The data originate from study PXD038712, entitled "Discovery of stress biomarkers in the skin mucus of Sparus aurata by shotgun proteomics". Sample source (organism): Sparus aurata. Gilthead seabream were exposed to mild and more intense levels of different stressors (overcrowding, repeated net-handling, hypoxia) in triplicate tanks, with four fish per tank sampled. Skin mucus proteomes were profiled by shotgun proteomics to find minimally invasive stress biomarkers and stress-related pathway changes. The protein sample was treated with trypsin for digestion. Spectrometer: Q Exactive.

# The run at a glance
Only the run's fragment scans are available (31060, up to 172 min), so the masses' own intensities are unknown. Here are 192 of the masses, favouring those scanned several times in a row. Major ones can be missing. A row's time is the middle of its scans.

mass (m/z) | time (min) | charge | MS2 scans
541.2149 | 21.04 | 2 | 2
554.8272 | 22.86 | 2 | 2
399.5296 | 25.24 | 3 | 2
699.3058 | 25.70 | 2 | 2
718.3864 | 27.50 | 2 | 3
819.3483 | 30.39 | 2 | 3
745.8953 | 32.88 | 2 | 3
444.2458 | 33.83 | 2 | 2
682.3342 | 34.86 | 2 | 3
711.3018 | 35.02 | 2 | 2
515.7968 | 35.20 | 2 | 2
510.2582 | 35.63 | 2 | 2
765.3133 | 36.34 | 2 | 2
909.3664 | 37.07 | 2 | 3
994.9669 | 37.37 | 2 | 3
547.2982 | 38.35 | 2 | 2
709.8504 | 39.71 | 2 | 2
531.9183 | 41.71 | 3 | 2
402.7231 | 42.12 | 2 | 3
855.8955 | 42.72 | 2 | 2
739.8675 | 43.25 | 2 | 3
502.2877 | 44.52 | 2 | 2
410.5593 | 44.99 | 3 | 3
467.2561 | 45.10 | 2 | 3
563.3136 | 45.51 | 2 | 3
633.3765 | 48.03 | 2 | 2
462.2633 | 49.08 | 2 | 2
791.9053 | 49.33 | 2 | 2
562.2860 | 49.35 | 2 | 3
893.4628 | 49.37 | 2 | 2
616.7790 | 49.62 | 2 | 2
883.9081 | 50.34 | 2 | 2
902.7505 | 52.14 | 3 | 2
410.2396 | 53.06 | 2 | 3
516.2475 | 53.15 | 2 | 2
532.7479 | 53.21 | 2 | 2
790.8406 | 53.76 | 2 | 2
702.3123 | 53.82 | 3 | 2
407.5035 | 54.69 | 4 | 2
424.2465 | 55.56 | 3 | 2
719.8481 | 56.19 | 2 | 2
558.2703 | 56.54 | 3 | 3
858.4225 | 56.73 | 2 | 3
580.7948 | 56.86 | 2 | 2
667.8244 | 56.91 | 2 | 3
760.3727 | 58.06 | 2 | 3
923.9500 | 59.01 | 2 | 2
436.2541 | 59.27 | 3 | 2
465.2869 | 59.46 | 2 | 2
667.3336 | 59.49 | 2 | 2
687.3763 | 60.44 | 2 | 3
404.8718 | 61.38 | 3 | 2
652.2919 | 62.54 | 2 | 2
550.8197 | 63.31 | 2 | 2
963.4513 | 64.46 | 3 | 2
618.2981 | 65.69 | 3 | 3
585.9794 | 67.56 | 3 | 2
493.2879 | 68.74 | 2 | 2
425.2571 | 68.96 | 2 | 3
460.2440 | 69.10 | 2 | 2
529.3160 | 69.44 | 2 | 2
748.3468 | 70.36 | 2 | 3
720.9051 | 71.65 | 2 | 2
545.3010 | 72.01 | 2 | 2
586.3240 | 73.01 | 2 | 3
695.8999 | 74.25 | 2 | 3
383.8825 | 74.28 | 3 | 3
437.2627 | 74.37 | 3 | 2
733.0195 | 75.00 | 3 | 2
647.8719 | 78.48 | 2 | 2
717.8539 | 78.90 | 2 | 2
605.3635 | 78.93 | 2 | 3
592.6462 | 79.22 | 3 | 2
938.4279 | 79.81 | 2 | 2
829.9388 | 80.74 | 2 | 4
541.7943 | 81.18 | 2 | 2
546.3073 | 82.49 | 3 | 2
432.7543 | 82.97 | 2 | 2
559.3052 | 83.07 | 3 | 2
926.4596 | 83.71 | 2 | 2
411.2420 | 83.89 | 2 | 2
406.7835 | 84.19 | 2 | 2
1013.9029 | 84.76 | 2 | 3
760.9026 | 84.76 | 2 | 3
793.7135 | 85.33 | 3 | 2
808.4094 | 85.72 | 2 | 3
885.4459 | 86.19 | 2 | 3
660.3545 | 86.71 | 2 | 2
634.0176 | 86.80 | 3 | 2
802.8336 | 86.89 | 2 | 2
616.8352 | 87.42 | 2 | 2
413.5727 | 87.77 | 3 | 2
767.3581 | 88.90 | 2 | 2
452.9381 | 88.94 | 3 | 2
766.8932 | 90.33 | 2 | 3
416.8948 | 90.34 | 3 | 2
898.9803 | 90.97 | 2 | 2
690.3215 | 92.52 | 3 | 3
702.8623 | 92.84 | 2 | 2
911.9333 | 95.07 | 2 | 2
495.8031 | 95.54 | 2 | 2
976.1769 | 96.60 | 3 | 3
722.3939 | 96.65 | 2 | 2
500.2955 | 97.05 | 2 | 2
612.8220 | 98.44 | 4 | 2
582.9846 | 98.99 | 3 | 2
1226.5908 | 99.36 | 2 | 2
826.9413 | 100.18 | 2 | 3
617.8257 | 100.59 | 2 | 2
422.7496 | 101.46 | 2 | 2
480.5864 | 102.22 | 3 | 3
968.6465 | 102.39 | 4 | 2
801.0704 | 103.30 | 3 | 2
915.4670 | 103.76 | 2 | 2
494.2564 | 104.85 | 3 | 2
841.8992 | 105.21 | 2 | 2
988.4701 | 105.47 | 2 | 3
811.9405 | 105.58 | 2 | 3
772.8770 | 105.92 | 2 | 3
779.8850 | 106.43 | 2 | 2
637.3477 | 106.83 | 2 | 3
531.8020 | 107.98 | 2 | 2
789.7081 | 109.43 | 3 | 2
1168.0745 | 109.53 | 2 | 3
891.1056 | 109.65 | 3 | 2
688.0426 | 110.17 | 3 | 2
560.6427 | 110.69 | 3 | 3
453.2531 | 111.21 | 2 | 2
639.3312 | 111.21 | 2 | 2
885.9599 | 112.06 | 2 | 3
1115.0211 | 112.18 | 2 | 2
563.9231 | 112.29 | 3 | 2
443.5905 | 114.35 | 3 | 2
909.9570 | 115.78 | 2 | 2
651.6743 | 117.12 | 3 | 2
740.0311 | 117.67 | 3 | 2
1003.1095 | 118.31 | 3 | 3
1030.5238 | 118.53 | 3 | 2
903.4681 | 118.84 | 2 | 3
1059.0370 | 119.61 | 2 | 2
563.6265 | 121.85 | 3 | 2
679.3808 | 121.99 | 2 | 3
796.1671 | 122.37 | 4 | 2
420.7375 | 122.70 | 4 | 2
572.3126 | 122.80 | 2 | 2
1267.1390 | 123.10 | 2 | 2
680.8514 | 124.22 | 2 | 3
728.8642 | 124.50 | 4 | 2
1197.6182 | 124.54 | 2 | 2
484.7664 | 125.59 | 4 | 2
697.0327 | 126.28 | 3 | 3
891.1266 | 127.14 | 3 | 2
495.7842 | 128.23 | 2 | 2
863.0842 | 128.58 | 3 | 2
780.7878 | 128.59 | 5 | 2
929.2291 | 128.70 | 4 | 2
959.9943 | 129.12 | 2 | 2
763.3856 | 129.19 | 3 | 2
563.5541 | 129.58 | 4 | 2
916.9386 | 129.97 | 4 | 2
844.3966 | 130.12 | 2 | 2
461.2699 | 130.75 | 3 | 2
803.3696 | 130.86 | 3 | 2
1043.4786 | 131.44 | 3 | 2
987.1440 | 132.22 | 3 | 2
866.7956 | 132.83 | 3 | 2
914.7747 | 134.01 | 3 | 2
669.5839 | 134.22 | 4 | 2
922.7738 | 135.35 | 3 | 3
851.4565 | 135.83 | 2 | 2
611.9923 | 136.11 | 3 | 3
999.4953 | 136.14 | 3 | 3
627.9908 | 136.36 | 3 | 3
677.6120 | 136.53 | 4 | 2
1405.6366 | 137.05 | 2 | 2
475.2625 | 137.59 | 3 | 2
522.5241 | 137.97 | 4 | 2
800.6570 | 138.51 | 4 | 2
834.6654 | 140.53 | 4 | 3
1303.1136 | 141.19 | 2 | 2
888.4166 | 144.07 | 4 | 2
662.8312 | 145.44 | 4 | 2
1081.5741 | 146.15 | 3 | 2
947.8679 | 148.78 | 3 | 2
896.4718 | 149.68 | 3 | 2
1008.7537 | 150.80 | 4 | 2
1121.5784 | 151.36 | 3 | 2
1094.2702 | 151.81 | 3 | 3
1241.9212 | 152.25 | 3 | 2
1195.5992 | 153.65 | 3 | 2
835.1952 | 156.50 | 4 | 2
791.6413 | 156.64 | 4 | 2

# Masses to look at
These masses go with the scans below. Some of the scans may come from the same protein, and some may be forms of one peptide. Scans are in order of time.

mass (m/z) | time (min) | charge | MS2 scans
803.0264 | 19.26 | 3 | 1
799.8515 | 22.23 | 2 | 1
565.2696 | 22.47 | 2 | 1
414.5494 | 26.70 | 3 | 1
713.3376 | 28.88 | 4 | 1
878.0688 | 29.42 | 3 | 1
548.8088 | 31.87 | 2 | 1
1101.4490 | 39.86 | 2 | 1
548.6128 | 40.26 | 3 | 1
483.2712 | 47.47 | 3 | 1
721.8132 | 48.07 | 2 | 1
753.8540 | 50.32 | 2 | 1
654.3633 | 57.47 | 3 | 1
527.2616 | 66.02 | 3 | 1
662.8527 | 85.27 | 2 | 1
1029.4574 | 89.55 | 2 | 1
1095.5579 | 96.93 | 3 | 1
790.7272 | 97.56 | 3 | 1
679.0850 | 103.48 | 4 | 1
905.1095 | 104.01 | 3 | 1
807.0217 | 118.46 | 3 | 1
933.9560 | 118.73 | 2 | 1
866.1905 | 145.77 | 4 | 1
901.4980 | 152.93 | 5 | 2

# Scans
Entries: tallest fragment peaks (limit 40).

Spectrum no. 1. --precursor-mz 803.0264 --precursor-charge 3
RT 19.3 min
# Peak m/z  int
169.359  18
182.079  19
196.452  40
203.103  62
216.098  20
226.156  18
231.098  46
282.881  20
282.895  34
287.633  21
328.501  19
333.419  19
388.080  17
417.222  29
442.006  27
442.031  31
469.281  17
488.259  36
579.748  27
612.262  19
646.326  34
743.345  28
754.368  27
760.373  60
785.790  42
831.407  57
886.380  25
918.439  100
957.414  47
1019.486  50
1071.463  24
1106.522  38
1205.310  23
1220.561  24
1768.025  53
Peak assignments: y3 +QNR 417.222 | y4 +A 488.259 | y6 +SA 646.326 | y7 +N 760.373 | y8 +A 831.407 | y9 +S 918.439 | y10 +T 1019.486 | y11 +S 1106.522 | y12 +N 1220.561 | b2 +TE 231.098 | y7-NH3 743.345 | a2 203.103 | internal SGA 216.098 | internal PK 226.156
Matches:
  TEPKEEEESGANSTSANSAAQNR [high]
Source protein: histone acetyltransferase (CREBBP, A0A671Y9V5)

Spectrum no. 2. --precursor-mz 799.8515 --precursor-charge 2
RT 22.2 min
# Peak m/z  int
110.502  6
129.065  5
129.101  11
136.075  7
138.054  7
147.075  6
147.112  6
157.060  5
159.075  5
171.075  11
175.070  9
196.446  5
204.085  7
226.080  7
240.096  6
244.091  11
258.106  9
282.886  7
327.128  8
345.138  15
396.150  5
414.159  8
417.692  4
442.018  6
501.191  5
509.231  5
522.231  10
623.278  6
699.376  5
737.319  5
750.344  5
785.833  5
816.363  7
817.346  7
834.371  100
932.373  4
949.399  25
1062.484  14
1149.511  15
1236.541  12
Peak assignments: none made
Matches: none found

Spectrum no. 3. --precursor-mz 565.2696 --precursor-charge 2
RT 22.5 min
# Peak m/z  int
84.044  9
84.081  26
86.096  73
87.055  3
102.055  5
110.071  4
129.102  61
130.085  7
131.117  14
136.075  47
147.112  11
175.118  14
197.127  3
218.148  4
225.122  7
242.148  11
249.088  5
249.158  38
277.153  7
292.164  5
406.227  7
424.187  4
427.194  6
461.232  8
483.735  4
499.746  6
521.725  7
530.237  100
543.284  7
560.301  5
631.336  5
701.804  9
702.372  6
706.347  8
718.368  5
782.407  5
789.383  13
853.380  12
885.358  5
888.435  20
Peak assignments: y1 +K 147.112 | y4 +GTT 406.227 | y5 +H 543.284 | y6 +Y 706.347 | y7 +M(ox) 853.380 | y7^2 427.194 | y8^2 +I 483.735 | b2 +YI 277.153 | b3 +M(ox) 424.187 | y1-H2O 129.102 | y1-NH3 130.085 | y7-CH4SO 789.383 | a2 249.158 | Imm-K-NH3 84.081 | Imm-L/I 86.096 | Imm-H 110.071 | Imm-Y 136.075
Matches:
  YIM(ox)YHGTTK [very high]
Source protein: PARP catalytic domain-containing protein (A0A671XFE8)
Probably co-isolated: IQGEAAVNEAK (2+, m/z 565.30): y2 218.148 | b2 242.148 | y4 461.232 | y5 560.301 | y6 631.336 | y7 702.372 | y9 888.435

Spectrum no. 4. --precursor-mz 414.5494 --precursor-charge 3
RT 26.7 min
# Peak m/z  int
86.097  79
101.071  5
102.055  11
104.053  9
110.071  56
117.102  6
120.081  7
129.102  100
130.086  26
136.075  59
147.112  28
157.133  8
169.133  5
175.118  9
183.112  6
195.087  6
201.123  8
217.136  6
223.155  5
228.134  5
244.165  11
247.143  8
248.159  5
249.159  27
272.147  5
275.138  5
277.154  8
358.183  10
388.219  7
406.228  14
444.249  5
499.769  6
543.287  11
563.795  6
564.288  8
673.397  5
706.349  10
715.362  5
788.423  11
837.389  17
Compared with scan 3, this peptide measures about 112.10 Da heavier. The peaks in common include scan 3's y1, y4, y5 and y6.
Peak assignments: y1 +K 147.112 | y2 +T 248.159 | y4 +GT 406.228 | y5 +H 543.287 | y5^2 272.147 | y6 +Y 706.349 | y7 +M 837.389 | y1-H2O 129.102 | y1-NH3 130.086 | b2-NH3 275.138 | b3-NH3 388.219 | internal HG 195.087 | internal YI-CO 249.159 | internal YI 277.154 | Imm-L/I 86.097 | Imm-M 104.053 | Imm-H 110.071 | Imm-Y 136.075
Matches:
  KYIMYHGTTK [very high]
Source protein: PARP catalytic domain-containing protein (A0A671XFE8)

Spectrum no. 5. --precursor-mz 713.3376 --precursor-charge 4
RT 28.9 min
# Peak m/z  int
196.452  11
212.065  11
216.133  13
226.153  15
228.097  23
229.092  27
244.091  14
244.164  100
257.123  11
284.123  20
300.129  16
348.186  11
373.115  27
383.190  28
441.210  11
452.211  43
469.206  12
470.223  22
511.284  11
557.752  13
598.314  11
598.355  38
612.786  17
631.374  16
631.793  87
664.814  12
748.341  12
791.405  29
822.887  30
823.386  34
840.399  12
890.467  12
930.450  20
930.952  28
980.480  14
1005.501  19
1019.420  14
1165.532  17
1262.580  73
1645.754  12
Peak assignments: y2 +PK 244.164 | y6 631.374 | y7 +C(cam) 791.405 | y8 +V 890.467 | y9 +D 1005.501 | y10 +C(cam) 1165.532 | y11 +P 1262.580 | y11^2 631.793 | y15^2 822.887 | y17^2 +SK 930.450 | y2-H2O 226.153 | b3-H2O 228.097 | internal SK 216.133 | internal QQ 257.123 | internal PGE 284.123 | internal PC(cam)D 373.115 | internal PGEV 383.190 | y15^2 13C 823.386 | y17^2 13C 930.952
Matches:
  ASSSSSEQQVSKPGEVPC(cam)DVC(cam)TGTKPK [high]
Source protein: a variant or close relative of E3 ubiquitin-protein ligase TRIM39-like (LOC115586077, A0A671UEK1)

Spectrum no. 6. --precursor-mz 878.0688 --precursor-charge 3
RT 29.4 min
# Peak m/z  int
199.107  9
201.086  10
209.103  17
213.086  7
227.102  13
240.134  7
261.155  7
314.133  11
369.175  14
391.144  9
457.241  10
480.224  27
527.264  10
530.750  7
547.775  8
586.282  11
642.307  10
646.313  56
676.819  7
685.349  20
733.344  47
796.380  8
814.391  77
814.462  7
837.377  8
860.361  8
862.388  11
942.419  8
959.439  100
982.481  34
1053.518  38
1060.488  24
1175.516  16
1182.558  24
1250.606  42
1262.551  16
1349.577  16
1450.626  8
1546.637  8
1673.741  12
Peak assignments: y2 +NK 261.155 | y6 646.313 | y7 +S 733.344 | y8 +E 862.388 | y9 +P 959.439 | y9^2 480.224 | y10 +T 1060.488 | y10^2 530.750 | y11 +D 1175.516 | y12 +S 1262.551 | y13 +S 1349.577 | y14 +T 1450.626 | b5 457.241 | b6 +E 586.282 | b7 +V 685.349 | b8 +E 814.391 | b10 +PA 982.481 | b11 +A 1053.518 | b11^2 527.264 | b12 +E 1182.558 | b13^2 +T 642.307 | b17 1673.741 | b17^2 837.377 | y9-NH3 942.419 | b4-NH3 369.175 | b8-H2O 796.380 | b14-H2O^2 676.819 | internal TP 199.107 | internal EA 201.086 | internal EP 227.102 | internal PAA 240.134 | internal DTP 314.133 | internal TSSD 391.144
Matches:
  KGEAAEVEPAAETSSDTPESPSSNNK [very high]
Source protein: WD repeat-containing protein 91 (WDR91, A0A671VCJ1)

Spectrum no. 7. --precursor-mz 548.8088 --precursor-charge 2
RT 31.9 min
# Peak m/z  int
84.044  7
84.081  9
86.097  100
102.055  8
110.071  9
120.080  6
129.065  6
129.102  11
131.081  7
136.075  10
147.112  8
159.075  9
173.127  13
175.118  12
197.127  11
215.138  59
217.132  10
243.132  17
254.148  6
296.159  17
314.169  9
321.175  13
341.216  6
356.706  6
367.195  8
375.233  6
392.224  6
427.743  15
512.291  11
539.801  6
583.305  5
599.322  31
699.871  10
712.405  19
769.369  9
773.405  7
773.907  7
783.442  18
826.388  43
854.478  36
Peak assignments: y1 +R 175.118 | y3 +TV 375.233 | y4 +H 512.291 | y5 +S 599.322 | y6 +L 712.405 | y6^2 356.706 | y7 +A 783.442 | y7^2 392.224 | y8 +A 854.478 | y8^2 427.743 | b2 +EI 243.132 | b3 +A 314.169 | b3-H2O 296.159 | b4-H2O 367.195 | a1 102.055 | a2 215.138 | precursor-H2O^2 539.801 | Imm-E-H2O 84.044 | Imm-L/I 86.097 | Imm-H 110.071
Matches:
  EIAALSHTVR [moderate]
  EIAAISHTVR [very low]
Source protein: Tripartite motif containing 35-12 (A0A671XAA2)
Probably co-isolated: ASIGGEYVSSK (2+, m/z 549.28): y1 147.112 | b2 159.075 | y3 321.175 | y5 583.305 | y7 769.369 | y8 826.388

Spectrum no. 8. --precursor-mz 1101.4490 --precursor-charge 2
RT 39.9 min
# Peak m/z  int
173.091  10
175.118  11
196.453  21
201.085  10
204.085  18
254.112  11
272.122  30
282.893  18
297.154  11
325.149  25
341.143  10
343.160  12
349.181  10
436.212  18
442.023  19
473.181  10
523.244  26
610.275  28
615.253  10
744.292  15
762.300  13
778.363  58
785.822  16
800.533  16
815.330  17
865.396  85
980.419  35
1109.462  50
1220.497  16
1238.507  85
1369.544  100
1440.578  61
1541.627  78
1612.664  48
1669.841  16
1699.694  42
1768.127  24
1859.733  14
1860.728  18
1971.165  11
Peak assignments: y1 +R 175.118 | y3 +SS 349.181 | y4 +S 436.212 | y5 +S 523.244 | y6 +S 610.275 | y8 +PA 778.363 | y9 +S 865.396 | y10 +D 980.419 | y11 +E 1109.462 | y12 +E 1238.507 | y13 +M 1369.544 | y14 +A 1440.578 | y15 +T 1541.627 | y16 +A 1612.664 | y17 +S 1699.694 | y18 +C(cam) 1859.733 | b2 +EA 201.085 | b3 +A 272.122 | b4 +A 343.160 | b8 762.300 | y12-H2O 1220.497 | b3-H2O 254.112 | b4-H2O 325.149 | b8-H2O 744.292 | b9-H2O 815.330 | a2 173.091 | y18 13C 1860.728
Matches:
  EAAAC(cam)SATAMEEDSPASSSSSR [very high]
Source protein: Ubiquitin-protein ligase E3A (UBE3A, A0A671UCN4)

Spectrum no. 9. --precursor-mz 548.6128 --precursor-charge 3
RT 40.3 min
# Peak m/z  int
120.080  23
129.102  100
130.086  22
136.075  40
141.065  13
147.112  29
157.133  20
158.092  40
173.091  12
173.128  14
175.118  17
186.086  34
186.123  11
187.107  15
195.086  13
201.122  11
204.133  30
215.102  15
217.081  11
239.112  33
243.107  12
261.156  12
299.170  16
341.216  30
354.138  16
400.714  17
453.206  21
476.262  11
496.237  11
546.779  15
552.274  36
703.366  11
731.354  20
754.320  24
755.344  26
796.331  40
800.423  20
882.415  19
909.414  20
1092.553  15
Peak assignments: y1 +K 147.112 | y2 +G 204.133 | y4 +YE 496.237 | y6 +EE 754.320 | y7 +K 882.415 | y9 +PL 1092.553 | y9^2 546.779 | y12^2 +DVV 703.366 | b2 +TH 239.112 | b3 +D 354.138 | b4 +V 453.206 | b5 +V 552.274 | y1-H2O 129.102 | y1-NH3 130.086 | y2-H2O 186.123 | y2-NH3 187.107 | Imm-Y 136.075
Matches:
  THDVVPLKEEYEGK [very high]
Source protein: E3 ubiquitin-protein ligase TRIM39-like (LOC115586077, A0A671UEK1)

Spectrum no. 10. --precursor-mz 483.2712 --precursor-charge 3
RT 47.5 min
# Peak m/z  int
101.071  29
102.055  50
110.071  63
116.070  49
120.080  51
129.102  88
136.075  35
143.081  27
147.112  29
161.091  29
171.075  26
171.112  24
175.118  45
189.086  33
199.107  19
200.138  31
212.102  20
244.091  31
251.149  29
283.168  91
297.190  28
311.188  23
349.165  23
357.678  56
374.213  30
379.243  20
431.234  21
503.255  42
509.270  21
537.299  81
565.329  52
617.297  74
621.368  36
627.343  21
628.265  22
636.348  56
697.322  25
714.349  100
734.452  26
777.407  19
Peak assignments: y1 +R 175.118 | y3 +QA 374.213 | y4 +E 503.255 | y5 +N 617.297 | y6 +P 714.349 | y6^2 357.678 | b3 +KIH 379.243 | b5 +IE 621.368 | b5^2 311.188 | b6 +L 734.452 | y6-NH3 697.322 | y6-NH3^2 349.165 | Imm-Q 101.071 | Imm-E 102.055 | Imm-H 110.071
Matches:
  KIHIELPNEQAR [very high]
Source protein: 26S proteasome regulatory subunit 10B (PSMC6, A0A671TVJ8)

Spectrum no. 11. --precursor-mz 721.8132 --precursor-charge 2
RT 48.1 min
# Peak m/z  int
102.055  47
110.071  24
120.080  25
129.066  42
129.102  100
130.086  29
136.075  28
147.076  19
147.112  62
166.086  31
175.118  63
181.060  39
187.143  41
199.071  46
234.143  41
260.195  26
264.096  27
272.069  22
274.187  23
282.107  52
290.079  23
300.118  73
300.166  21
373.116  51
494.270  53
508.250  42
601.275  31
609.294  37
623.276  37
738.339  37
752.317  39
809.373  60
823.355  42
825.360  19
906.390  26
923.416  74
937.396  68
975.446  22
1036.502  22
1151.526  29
Peak assignments: none made
Matches: unidentified

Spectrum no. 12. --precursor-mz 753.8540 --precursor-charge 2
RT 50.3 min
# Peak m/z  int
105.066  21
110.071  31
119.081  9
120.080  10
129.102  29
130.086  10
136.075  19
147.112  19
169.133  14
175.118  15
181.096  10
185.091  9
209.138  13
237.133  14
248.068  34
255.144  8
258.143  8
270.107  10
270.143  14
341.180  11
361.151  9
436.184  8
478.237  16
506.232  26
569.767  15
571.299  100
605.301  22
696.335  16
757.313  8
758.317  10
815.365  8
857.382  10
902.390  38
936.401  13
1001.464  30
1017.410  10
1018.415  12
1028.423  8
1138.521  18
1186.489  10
Peak assignments: y1 +R 175.118 | y5 571.299 | y7 +ED 815.365 | y8 +S 902.390 | y9 +V 1001.464 | y10 +H 1138.521 | y10^2 569.767 | y13^2 +GPV 696.335 | b3 +DGP 270.107 | b5 +VH 506.232 | b6 +V 605.301 | b9 +SED 936.401 | y2-NH3 255.144 | a5 478.237 | internal VH-CO 209.138 | internal VH 237.133 | Imm-H 110.071
Matches:
  DGPVHVSEDPMAPR [very high]
Source protein: Ubiquitin carboxyl-terminal hydrolase (USP10, A0A671XR58)

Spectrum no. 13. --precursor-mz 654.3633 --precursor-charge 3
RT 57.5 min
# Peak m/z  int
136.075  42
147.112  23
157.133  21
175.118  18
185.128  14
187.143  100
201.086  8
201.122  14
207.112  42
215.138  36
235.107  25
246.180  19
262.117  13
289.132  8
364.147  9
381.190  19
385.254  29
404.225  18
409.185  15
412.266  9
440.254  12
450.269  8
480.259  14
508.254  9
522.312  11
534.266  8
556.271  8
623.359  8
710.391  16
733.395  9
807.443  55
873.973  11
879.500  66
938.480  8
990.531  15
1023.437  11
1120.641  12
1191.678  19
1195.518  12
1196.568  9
Peak assignments: y1 +K 147.112 | y3 +HK 412.266 | y7 879.500 | y7^2 440.254 | y9 +LQ 1120.641 | y10 +A 1191.678 | y15^2 873.973 | b2 +TL 215.138 | y8-NH3 990.531 | a2 187.143 | internal PQLEHK 733.395
Matches:
  TLAEQNLALQPQLEHKK [high]
Source protein: VPS37B subunit of ESCRT-I b (VPS37B, A0A671W6T6)
Probably co-isolated: AYELC(cam)KEEMPSTHPIR (3+, m/z 654.31): y1 175.118 | b2 235.107 | b3 364.147 | y3 385.254 | y4 522.312 | y5 623.359 | y6 710.391 | y7 807.443 | y8 938.480 | b8 1023.437 | y10 1196.568

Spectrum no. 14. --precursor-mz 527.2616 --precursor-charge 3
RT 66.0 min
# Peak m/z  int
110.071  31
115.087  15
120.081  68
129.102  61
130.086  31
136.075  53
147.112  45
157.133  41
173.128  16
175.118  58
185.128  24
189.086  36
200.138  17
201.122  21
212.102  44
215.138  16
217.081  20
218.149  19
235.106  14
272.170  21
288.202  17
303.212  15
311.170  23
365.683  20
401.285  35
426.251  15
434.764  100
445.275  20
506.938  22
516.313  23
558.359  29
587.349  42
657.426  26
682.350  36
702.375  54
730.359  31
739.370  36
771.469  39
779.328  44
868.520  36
Peak assignments: y1 +R 175.118 | y2 +L 288.202 | y3 +L 401.285 | y4 +D 516.313 | y5 +A 587.349 | y6 +D 702.375 | y11^2 682.350 | b2 +SE 217.081 | b6 779.328 | a2 189.086 | Imm-Y 136.075
Matches:
  SEERYNVDADLLR [very high]
Source protein: 54 kDa nucleoporin (NUP54, A0A671VBZ0)

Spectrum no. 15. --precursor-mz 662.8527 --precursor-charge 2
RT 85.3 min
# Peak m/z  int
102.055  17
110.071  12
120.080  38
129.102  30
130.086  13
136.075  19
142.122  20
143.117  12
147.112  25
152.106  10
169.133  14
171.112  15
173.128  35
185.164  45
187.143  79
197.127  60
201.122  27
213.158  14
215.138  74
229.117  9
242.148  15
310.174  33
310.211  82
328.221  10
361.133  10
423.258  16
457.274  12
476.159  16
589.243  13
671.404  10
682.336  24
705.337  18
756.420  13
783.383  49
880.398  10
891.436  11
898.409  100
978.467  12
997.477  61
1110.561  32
Peak assignments: y1 +K 147.112 | y2 +Y 310.174 | y3 +I 423.258 | y6 +GSD 682.336 | y7 +T 783.383 | y8 +D 898.409 | y9 +V 997.477 | y10 +L 1110.561 | b2 +LT 215.138 | b3 +L 328.221 | y1-H2O 129.102 | y1-NH3 130.086 | y8-H2O 880.398 | b2-H2O 197.127 | b3-H2O 310.211 | a2 187.143 | internal LV-CO 185.164 | internal DI-CO 201.122 | internal LV 213.158 | internal DI 229.117 | internal DTGS 361.133 | Imm-Y 136.075
Matches:
  LTLVDTGSDIYK [very high]
Source protein: Poly [ADP-ribose] polymerase (PARP3, A0A671UE98)

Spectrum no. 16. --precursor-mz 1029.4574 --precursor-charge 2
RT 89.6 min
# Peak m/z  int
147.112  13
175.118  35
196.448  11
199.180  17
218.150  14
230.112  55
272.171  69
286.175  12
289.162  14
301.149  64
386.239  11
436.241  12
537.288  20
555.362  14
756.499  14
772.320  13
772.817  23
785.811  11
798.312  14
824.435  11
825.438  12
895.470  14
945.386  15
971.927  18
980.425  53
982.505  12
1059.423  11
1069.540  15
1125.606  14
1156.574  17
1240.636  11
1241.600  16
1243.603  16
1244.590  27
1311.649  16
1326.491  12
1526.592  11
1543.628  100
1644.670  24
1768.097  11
Peak assignments: y1 +K 147.112 | y2 +A 218.150 | y7 798.312 | y8 +F 945.386 | y9 +N 1059.423 | y13 1543.628 | y13^2 772.320 | y14 +T 1644.670 | b2 +TQ 230.112 | b3 +A 301.149 | y13-NH3 1526.592 | internal ALT 286.175 | y13^2 13C 772.817
Matches:
  TQALTPC(cam)VQNFC(cam)SSMDAK [very high]
Source protein: Conserved oligomeric Golgi complex subunit 1 (COG1, A0A671UI04)

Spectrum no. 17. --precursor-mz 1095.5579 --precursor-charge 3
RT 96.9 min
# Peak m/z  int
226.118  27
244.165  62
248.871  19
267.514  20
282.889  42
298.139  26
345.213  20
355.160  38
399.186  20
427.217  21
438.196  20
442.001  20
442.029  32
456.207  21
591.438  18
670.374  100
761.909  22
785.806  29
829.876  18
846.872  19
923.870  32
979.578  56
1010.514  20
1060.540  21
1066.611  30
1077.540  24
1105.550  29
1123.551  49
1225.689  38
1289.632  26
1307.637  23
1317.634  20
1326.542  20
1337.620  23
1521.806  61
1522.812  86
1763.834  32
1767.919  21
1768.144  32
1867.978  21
Peak assignments: y2 +PK 244.165 | y3 +T 345.213 | y6 +PDL 670.374 | y9 +PVI 979.578 | y10 +S 1066.611 | y15 1521.806 | b11 1123.551 | b13 +PS 1307.637 | b11-H2O 1105.550 | b13-H2O 1289.632 | internal PAE 298.139 | internal PEQ 355.160 | internal TPAE 399.186 | internal PDLT 427.217 | internal PEQT 456.207 | y15 13C 1522.812
Matches:
  ESIKPTPSPADPSPEQTPAETGSPVIPDLTPK via the M+1 peak [high]
Source protein: Protein FAM83H-like (fam83ha, A0A671XJY7)

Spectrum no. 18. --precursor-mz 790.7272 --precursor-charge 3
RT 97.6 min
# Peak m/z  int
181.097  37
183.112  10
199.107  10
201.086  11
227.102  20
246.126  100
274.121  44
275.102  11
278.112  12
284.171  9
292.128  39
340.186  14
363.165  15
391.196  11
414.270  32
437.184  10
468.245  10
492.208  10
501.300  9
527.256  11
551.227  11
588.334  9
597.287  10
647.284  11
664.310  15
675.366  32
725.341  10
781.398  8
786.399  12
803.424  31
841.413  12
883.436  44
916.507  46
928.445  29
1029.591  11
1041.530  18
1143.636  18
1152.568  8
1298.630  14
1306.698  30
Peak assignments: y2 +HK 284.171 | y4 +DQ 527.256 | y7 +SQV 841.413 | y8 +S 928.445 | y9 +L 1041.530 | y11 +EQ 1298.630 | y15^2 883.436 | b2 +YQ 292.128 | b3 +A 363.165 | b4 +E 492.208 | y10-NH3 1152.568 | b2-H2O 274.121 | b2-NH3 275.102 | internal EIP 340.186 | internal PELQ 468.245 | internal PELQE 597.287 | internal PELQEQ 725.341
Matches:
  YQAEIPELQEQLSSQVDQHK [very high]
Source protein: Mitotic deacetylase associated SANT domain protein a (MIDEAS, A0A671W0L5)

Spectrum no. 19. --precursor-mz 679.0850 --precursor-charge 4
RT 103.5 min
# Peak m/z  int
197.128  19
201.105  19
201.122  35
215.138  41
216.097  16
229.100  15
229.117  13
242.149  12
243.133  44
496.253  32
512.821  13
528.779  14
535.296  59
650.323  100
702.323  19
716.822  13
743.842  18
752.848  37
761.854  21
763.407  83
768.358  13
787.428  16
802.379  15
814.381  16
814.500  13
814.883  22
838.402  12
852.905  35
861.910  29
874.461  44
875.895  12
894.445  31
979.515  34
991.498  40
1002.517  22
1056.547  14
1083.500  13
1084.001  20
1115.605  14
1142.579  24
Peak assignments: y4 535.296 | y5 +D 650.323 | y6 +I 763.407 | y7 +M 894.445 | y8 +P 991.498 | y8^2 496.253 | y18^2 1083.500 | y19^3 +H 768.358 | y21^3 +PL 838.402 | b2 +SI 201.122 | b15^2 861.910 | b14-H2O^2 802.379 | b15-H2O^2 852.905 | internal PM-CO 201.105 | internal PM 229.100 | internal ID 229.117 | y18^2 13C 1084.001
Matches:
  SIPLHNETQRPC(cam)TSTPMIDNFVR [high]
Source protein: Ubiquitin carboxyl-terminal hydrolase (USP10, A0A671XR58)

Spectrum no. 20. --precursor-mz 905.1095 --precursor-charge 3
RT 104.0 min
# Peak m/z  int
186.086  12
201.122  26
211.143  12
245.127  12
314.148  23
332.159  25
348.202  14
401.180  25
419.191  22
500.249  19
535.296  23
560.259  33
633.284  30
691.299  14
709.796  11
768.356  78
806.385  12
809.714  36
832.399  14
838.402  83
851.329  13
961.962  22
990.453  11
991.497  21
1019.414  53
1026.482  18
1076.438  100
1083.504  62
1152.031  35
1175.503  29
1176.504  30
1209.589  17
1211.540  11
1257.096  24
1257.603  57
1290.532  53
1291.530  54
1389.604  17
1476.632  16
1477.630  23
The same neutral mass as scan 19, at another charge. The peaks in common include scan 19's b2, y4, y8 and y18^2.
Peak assignments: y4 535.296 | y8 991.497 | y16^2 961.962 | y17^2 +E 1026.482 | y18^2 +N 1083.504 | y19^2 +H 1152.031 | y21^2 +PL 1257.096 | b2 +SI 201.122 | y14-H2O^2 838.402 | internal PLH 348.202 | y21^2 13C 1257.603
Matches:
  SIPLHNETQRPC(cam)TSTPMIDNFVR [high]
Source protein: Ubiquitin carboxyl-terminal hydrolase (USP10, A0A671XR58)

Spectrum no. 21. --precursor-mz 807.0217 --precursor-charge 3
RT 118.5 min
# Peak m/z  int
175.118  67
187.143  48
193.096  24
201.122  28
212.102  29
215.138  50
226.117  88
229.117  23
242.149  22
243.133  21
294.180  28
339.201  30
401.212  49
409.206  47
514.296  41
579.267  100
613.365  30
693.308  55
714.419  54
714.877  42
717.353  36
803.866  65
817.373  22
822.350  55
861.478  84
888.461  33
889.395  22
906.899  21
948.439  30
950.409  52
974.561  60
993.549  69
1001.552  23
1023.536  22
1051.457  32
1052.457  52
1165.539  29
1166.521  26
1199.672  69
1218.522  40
Peak assignments: y1 +R 175.118 | y4 +PFC(cam) 579.267 | y5 +N 693.308 | y6 +E 822.350 | y7 +Q 950.409 | y8 +T 1051.457 | y13^2 803.866 | a2 193.096 | internal PPV 294.180 | internal PPVD 409.206
Matches:
  GYYSNNNPPVDFTQENPFC(cam)R [high]
Source protein: 54 kDa nucleoporin (NUP54, A0A671VBZ0)

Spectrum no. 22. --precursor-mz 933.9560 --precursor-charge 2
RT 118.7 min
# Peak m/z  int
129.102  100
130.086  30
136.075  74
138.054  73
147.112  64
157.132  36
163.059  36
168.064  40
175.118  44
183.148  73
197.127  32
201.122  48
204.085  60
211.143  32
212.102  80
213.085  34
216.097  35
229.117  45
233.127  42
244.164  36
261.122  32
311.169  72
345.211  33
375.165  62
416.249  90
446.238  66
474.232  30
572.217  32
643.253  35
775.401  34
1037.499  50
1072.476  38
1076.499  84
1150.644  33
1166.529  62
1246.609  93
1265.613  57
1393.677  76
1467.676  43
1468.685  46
Peak assignments: y1 +K 147.112 | y4 +PTA 416.249 | y10 1076.499 | y12 +GI 1246.609 | y13 +F 1393.677 | b2 +YP 261.122 | b3 +N 375.165 | b4 +V 474.232 | y1-H2O 129.102 | y1-NH3 130.086 | y2-NH3 201.122 | a2 233.127 | a4 446.238 | internal PNV 311.169 | Imm-Y 136.075
Matches:
  YPNVFGIGDC(cam)TNLPTAK [high]
Source protein: Sulfide:quinone oxidoreductase, mitochondrial (SQOR, A0A671WFM4)

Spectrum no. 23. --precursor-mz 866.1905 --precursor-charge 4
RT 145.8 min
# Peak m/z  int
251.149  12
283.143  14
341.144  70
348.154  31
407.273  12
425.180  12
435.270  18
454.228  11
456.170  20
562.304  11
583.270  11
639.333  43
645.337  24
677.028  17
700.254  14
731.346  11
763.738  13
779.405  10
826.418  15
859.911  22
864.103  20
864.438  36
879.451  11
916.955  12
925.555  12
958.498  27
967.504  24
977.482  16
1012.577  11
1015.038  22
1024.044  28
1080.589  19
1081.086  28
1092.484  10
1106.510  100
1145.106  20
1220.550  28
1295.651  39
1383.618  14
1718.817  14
Peak assignments: b4 435.270 | b17^2 967.504 | b17^3 645.337 | b18^2 +L 1024.044 | b19^2 +L 1080.589 | b20^2 +E 1145.106 | b20^3 763.738 | b23^2 +GED 1295.651 | b23^3 864.103 | b26^3 +PQD 977.482 | b17-H2O^2 958.498 | b18-H2O^2 1015.038 | a4 407.273 | internal DPQ 341.144 | internal PQDI 454.228 | internal DPQD 456.170 | internal PQDIE 583.270 | b23^3 13C 864.438 | b19^2 13C 1081.086
Matches:
  LLAHPLQRPFQSHASYSLLEGEDPQDIEATV [low]
Source protein: BRISC and BRCA1-A complex member 1 (BABAM1, A0A671XVE1), if the peptide is right

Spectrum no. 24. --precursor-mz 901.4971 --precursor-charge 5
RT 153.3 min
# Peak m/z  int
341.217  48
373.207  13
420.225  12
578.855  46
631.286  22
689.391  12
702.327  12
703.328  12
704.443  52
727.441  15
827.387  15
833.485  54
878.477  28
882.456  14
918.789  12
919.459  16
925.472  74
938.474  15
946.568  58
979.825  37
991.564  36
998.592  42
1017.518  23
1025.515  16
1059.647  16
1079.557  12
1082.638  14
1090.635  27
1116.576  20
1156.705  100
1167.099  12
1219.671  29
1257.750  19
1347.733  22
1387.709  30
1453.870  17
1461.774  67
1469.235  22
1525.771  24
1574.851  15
Peak assignments: none made
Matches: unknown
A peptide near this m/z would explain some peaks: NLINQEVLTMLLAMAK (2+, m/z 901.50): b3 341.217 | y4 420.225 | y9 991.564 | y10 1090.635 | y11 1219.671 | y12 1347.733 | y13 1461.774

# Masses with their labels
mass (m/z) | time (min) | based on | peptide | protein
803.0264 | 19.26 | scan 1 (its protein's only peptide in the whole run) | TEPKEEEESGANSTSANSAAQNR | CREBBP (rests on one peptide)
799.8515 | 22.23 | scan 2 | unknown | -
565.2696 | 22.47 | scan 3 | YIM(ox)YHGTTK | PARP catalytic domain-containing protein (A0A671XFE8)
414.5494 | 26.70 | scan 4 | KYIMYHGTTK | PARP catalytic domain-containing protein (A0A671XFE8)
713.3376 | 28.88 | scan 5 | ASSSSSEQQVSKPGEVPC(cam)DVC(cam)TGTKPK | a variant or close relative of E3 ubiquitin-protein ligase TRIM39-like (A0A671UEK1)
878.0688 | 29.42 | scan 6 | KGEAAEVEPAAETSSDTPESPSSNNK | WDR91
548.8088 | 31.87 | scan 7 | EIAALSHTVR (I or L uncertain) | Tripartite motif containing 35-12 (A0A671XAA2)
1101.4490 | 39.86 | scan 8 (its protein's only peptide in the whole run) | EAAAC(cam)SATAMEEDSPASSSSSR | UBE3A (rests on one peptide)
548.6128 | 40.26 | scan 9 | THDVVPLKEEYEGK | E3 ubiquitin-protein ligase TRIM39-like (A0A671UEK1)
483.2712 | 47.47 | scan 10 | KIHIELPNEQAR | PSMC6
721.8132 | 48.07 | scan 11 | unknown | -
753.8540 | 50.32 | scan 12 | DGPVHVSEDPMAPR | USP10
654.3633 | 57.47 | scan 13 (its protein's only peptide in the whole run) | TLAEQNLALQPQLEHKK | VPS37B (rests on one peptide)
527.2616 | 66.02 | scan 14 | SEERYNVDADLLR | NUP54
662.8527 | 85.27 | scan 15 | LTLVDTGSDIYK | PARP3
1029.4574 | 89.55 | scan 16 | TQALTPC(cam)VQNFC(cam)SSMDAK | COG1
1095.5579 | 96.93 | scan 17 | ESIKPTPSPADPSPEQTPAETGSPVIPDLTPK via the M+1 peak | fam83ha
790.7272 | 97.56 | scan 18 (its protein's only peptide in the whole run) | YQAEIPELQEQLSSQVDQHK | MIDEAS (rests on one peptide)
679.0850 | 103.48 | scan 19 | SIPLHNETQRPC(cam)TSTPMIDNFVR | USP10
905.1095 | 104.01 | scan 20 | SIPLHNETQRPC(cam)TSTPMIDNFVR | USP10
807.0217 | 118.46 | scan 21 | GYYSNNNPPVDFTQENPFC(cam)R | NUP54
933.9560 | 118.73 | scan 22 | YPNVFGIGDC(cam)TNLPTAK | SQOR
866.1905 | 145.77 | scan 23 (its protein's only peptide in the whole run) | LLAHPLQRPFQSHASYSLLEGEDPQDIEATV (uncertain) | BABAM1, if the peptide is right (rests on one peptide)
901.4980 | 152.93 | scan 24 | unknown | -

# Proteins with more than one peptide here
- Scans 3 and 4: 2 peptides of PARP catalytic domain-containing protein (A0A671XFE8). These scans cover residues 34-43 of its 168 residues.
- Scans 5 and 9: 2 peptides of E3 ubiquitin-protein ligase TRIM39-like (LOC115586077, A0A671UEK1) or of its close relatives.
- Scans 12, 19 and 20: 2 peptides of Ubiquitin carboxyl-terminal hydrolase (USP10, A0A671XR58). These scans cover residues 451-464 and 514-536 of its 869 residues.
- Scans 14 and 21: 2 peptides of 54 kDa nucleoporin (NUP54, A0A671VBZ0). These scans cover residues 272-291 and 568-580 of its 626 residues.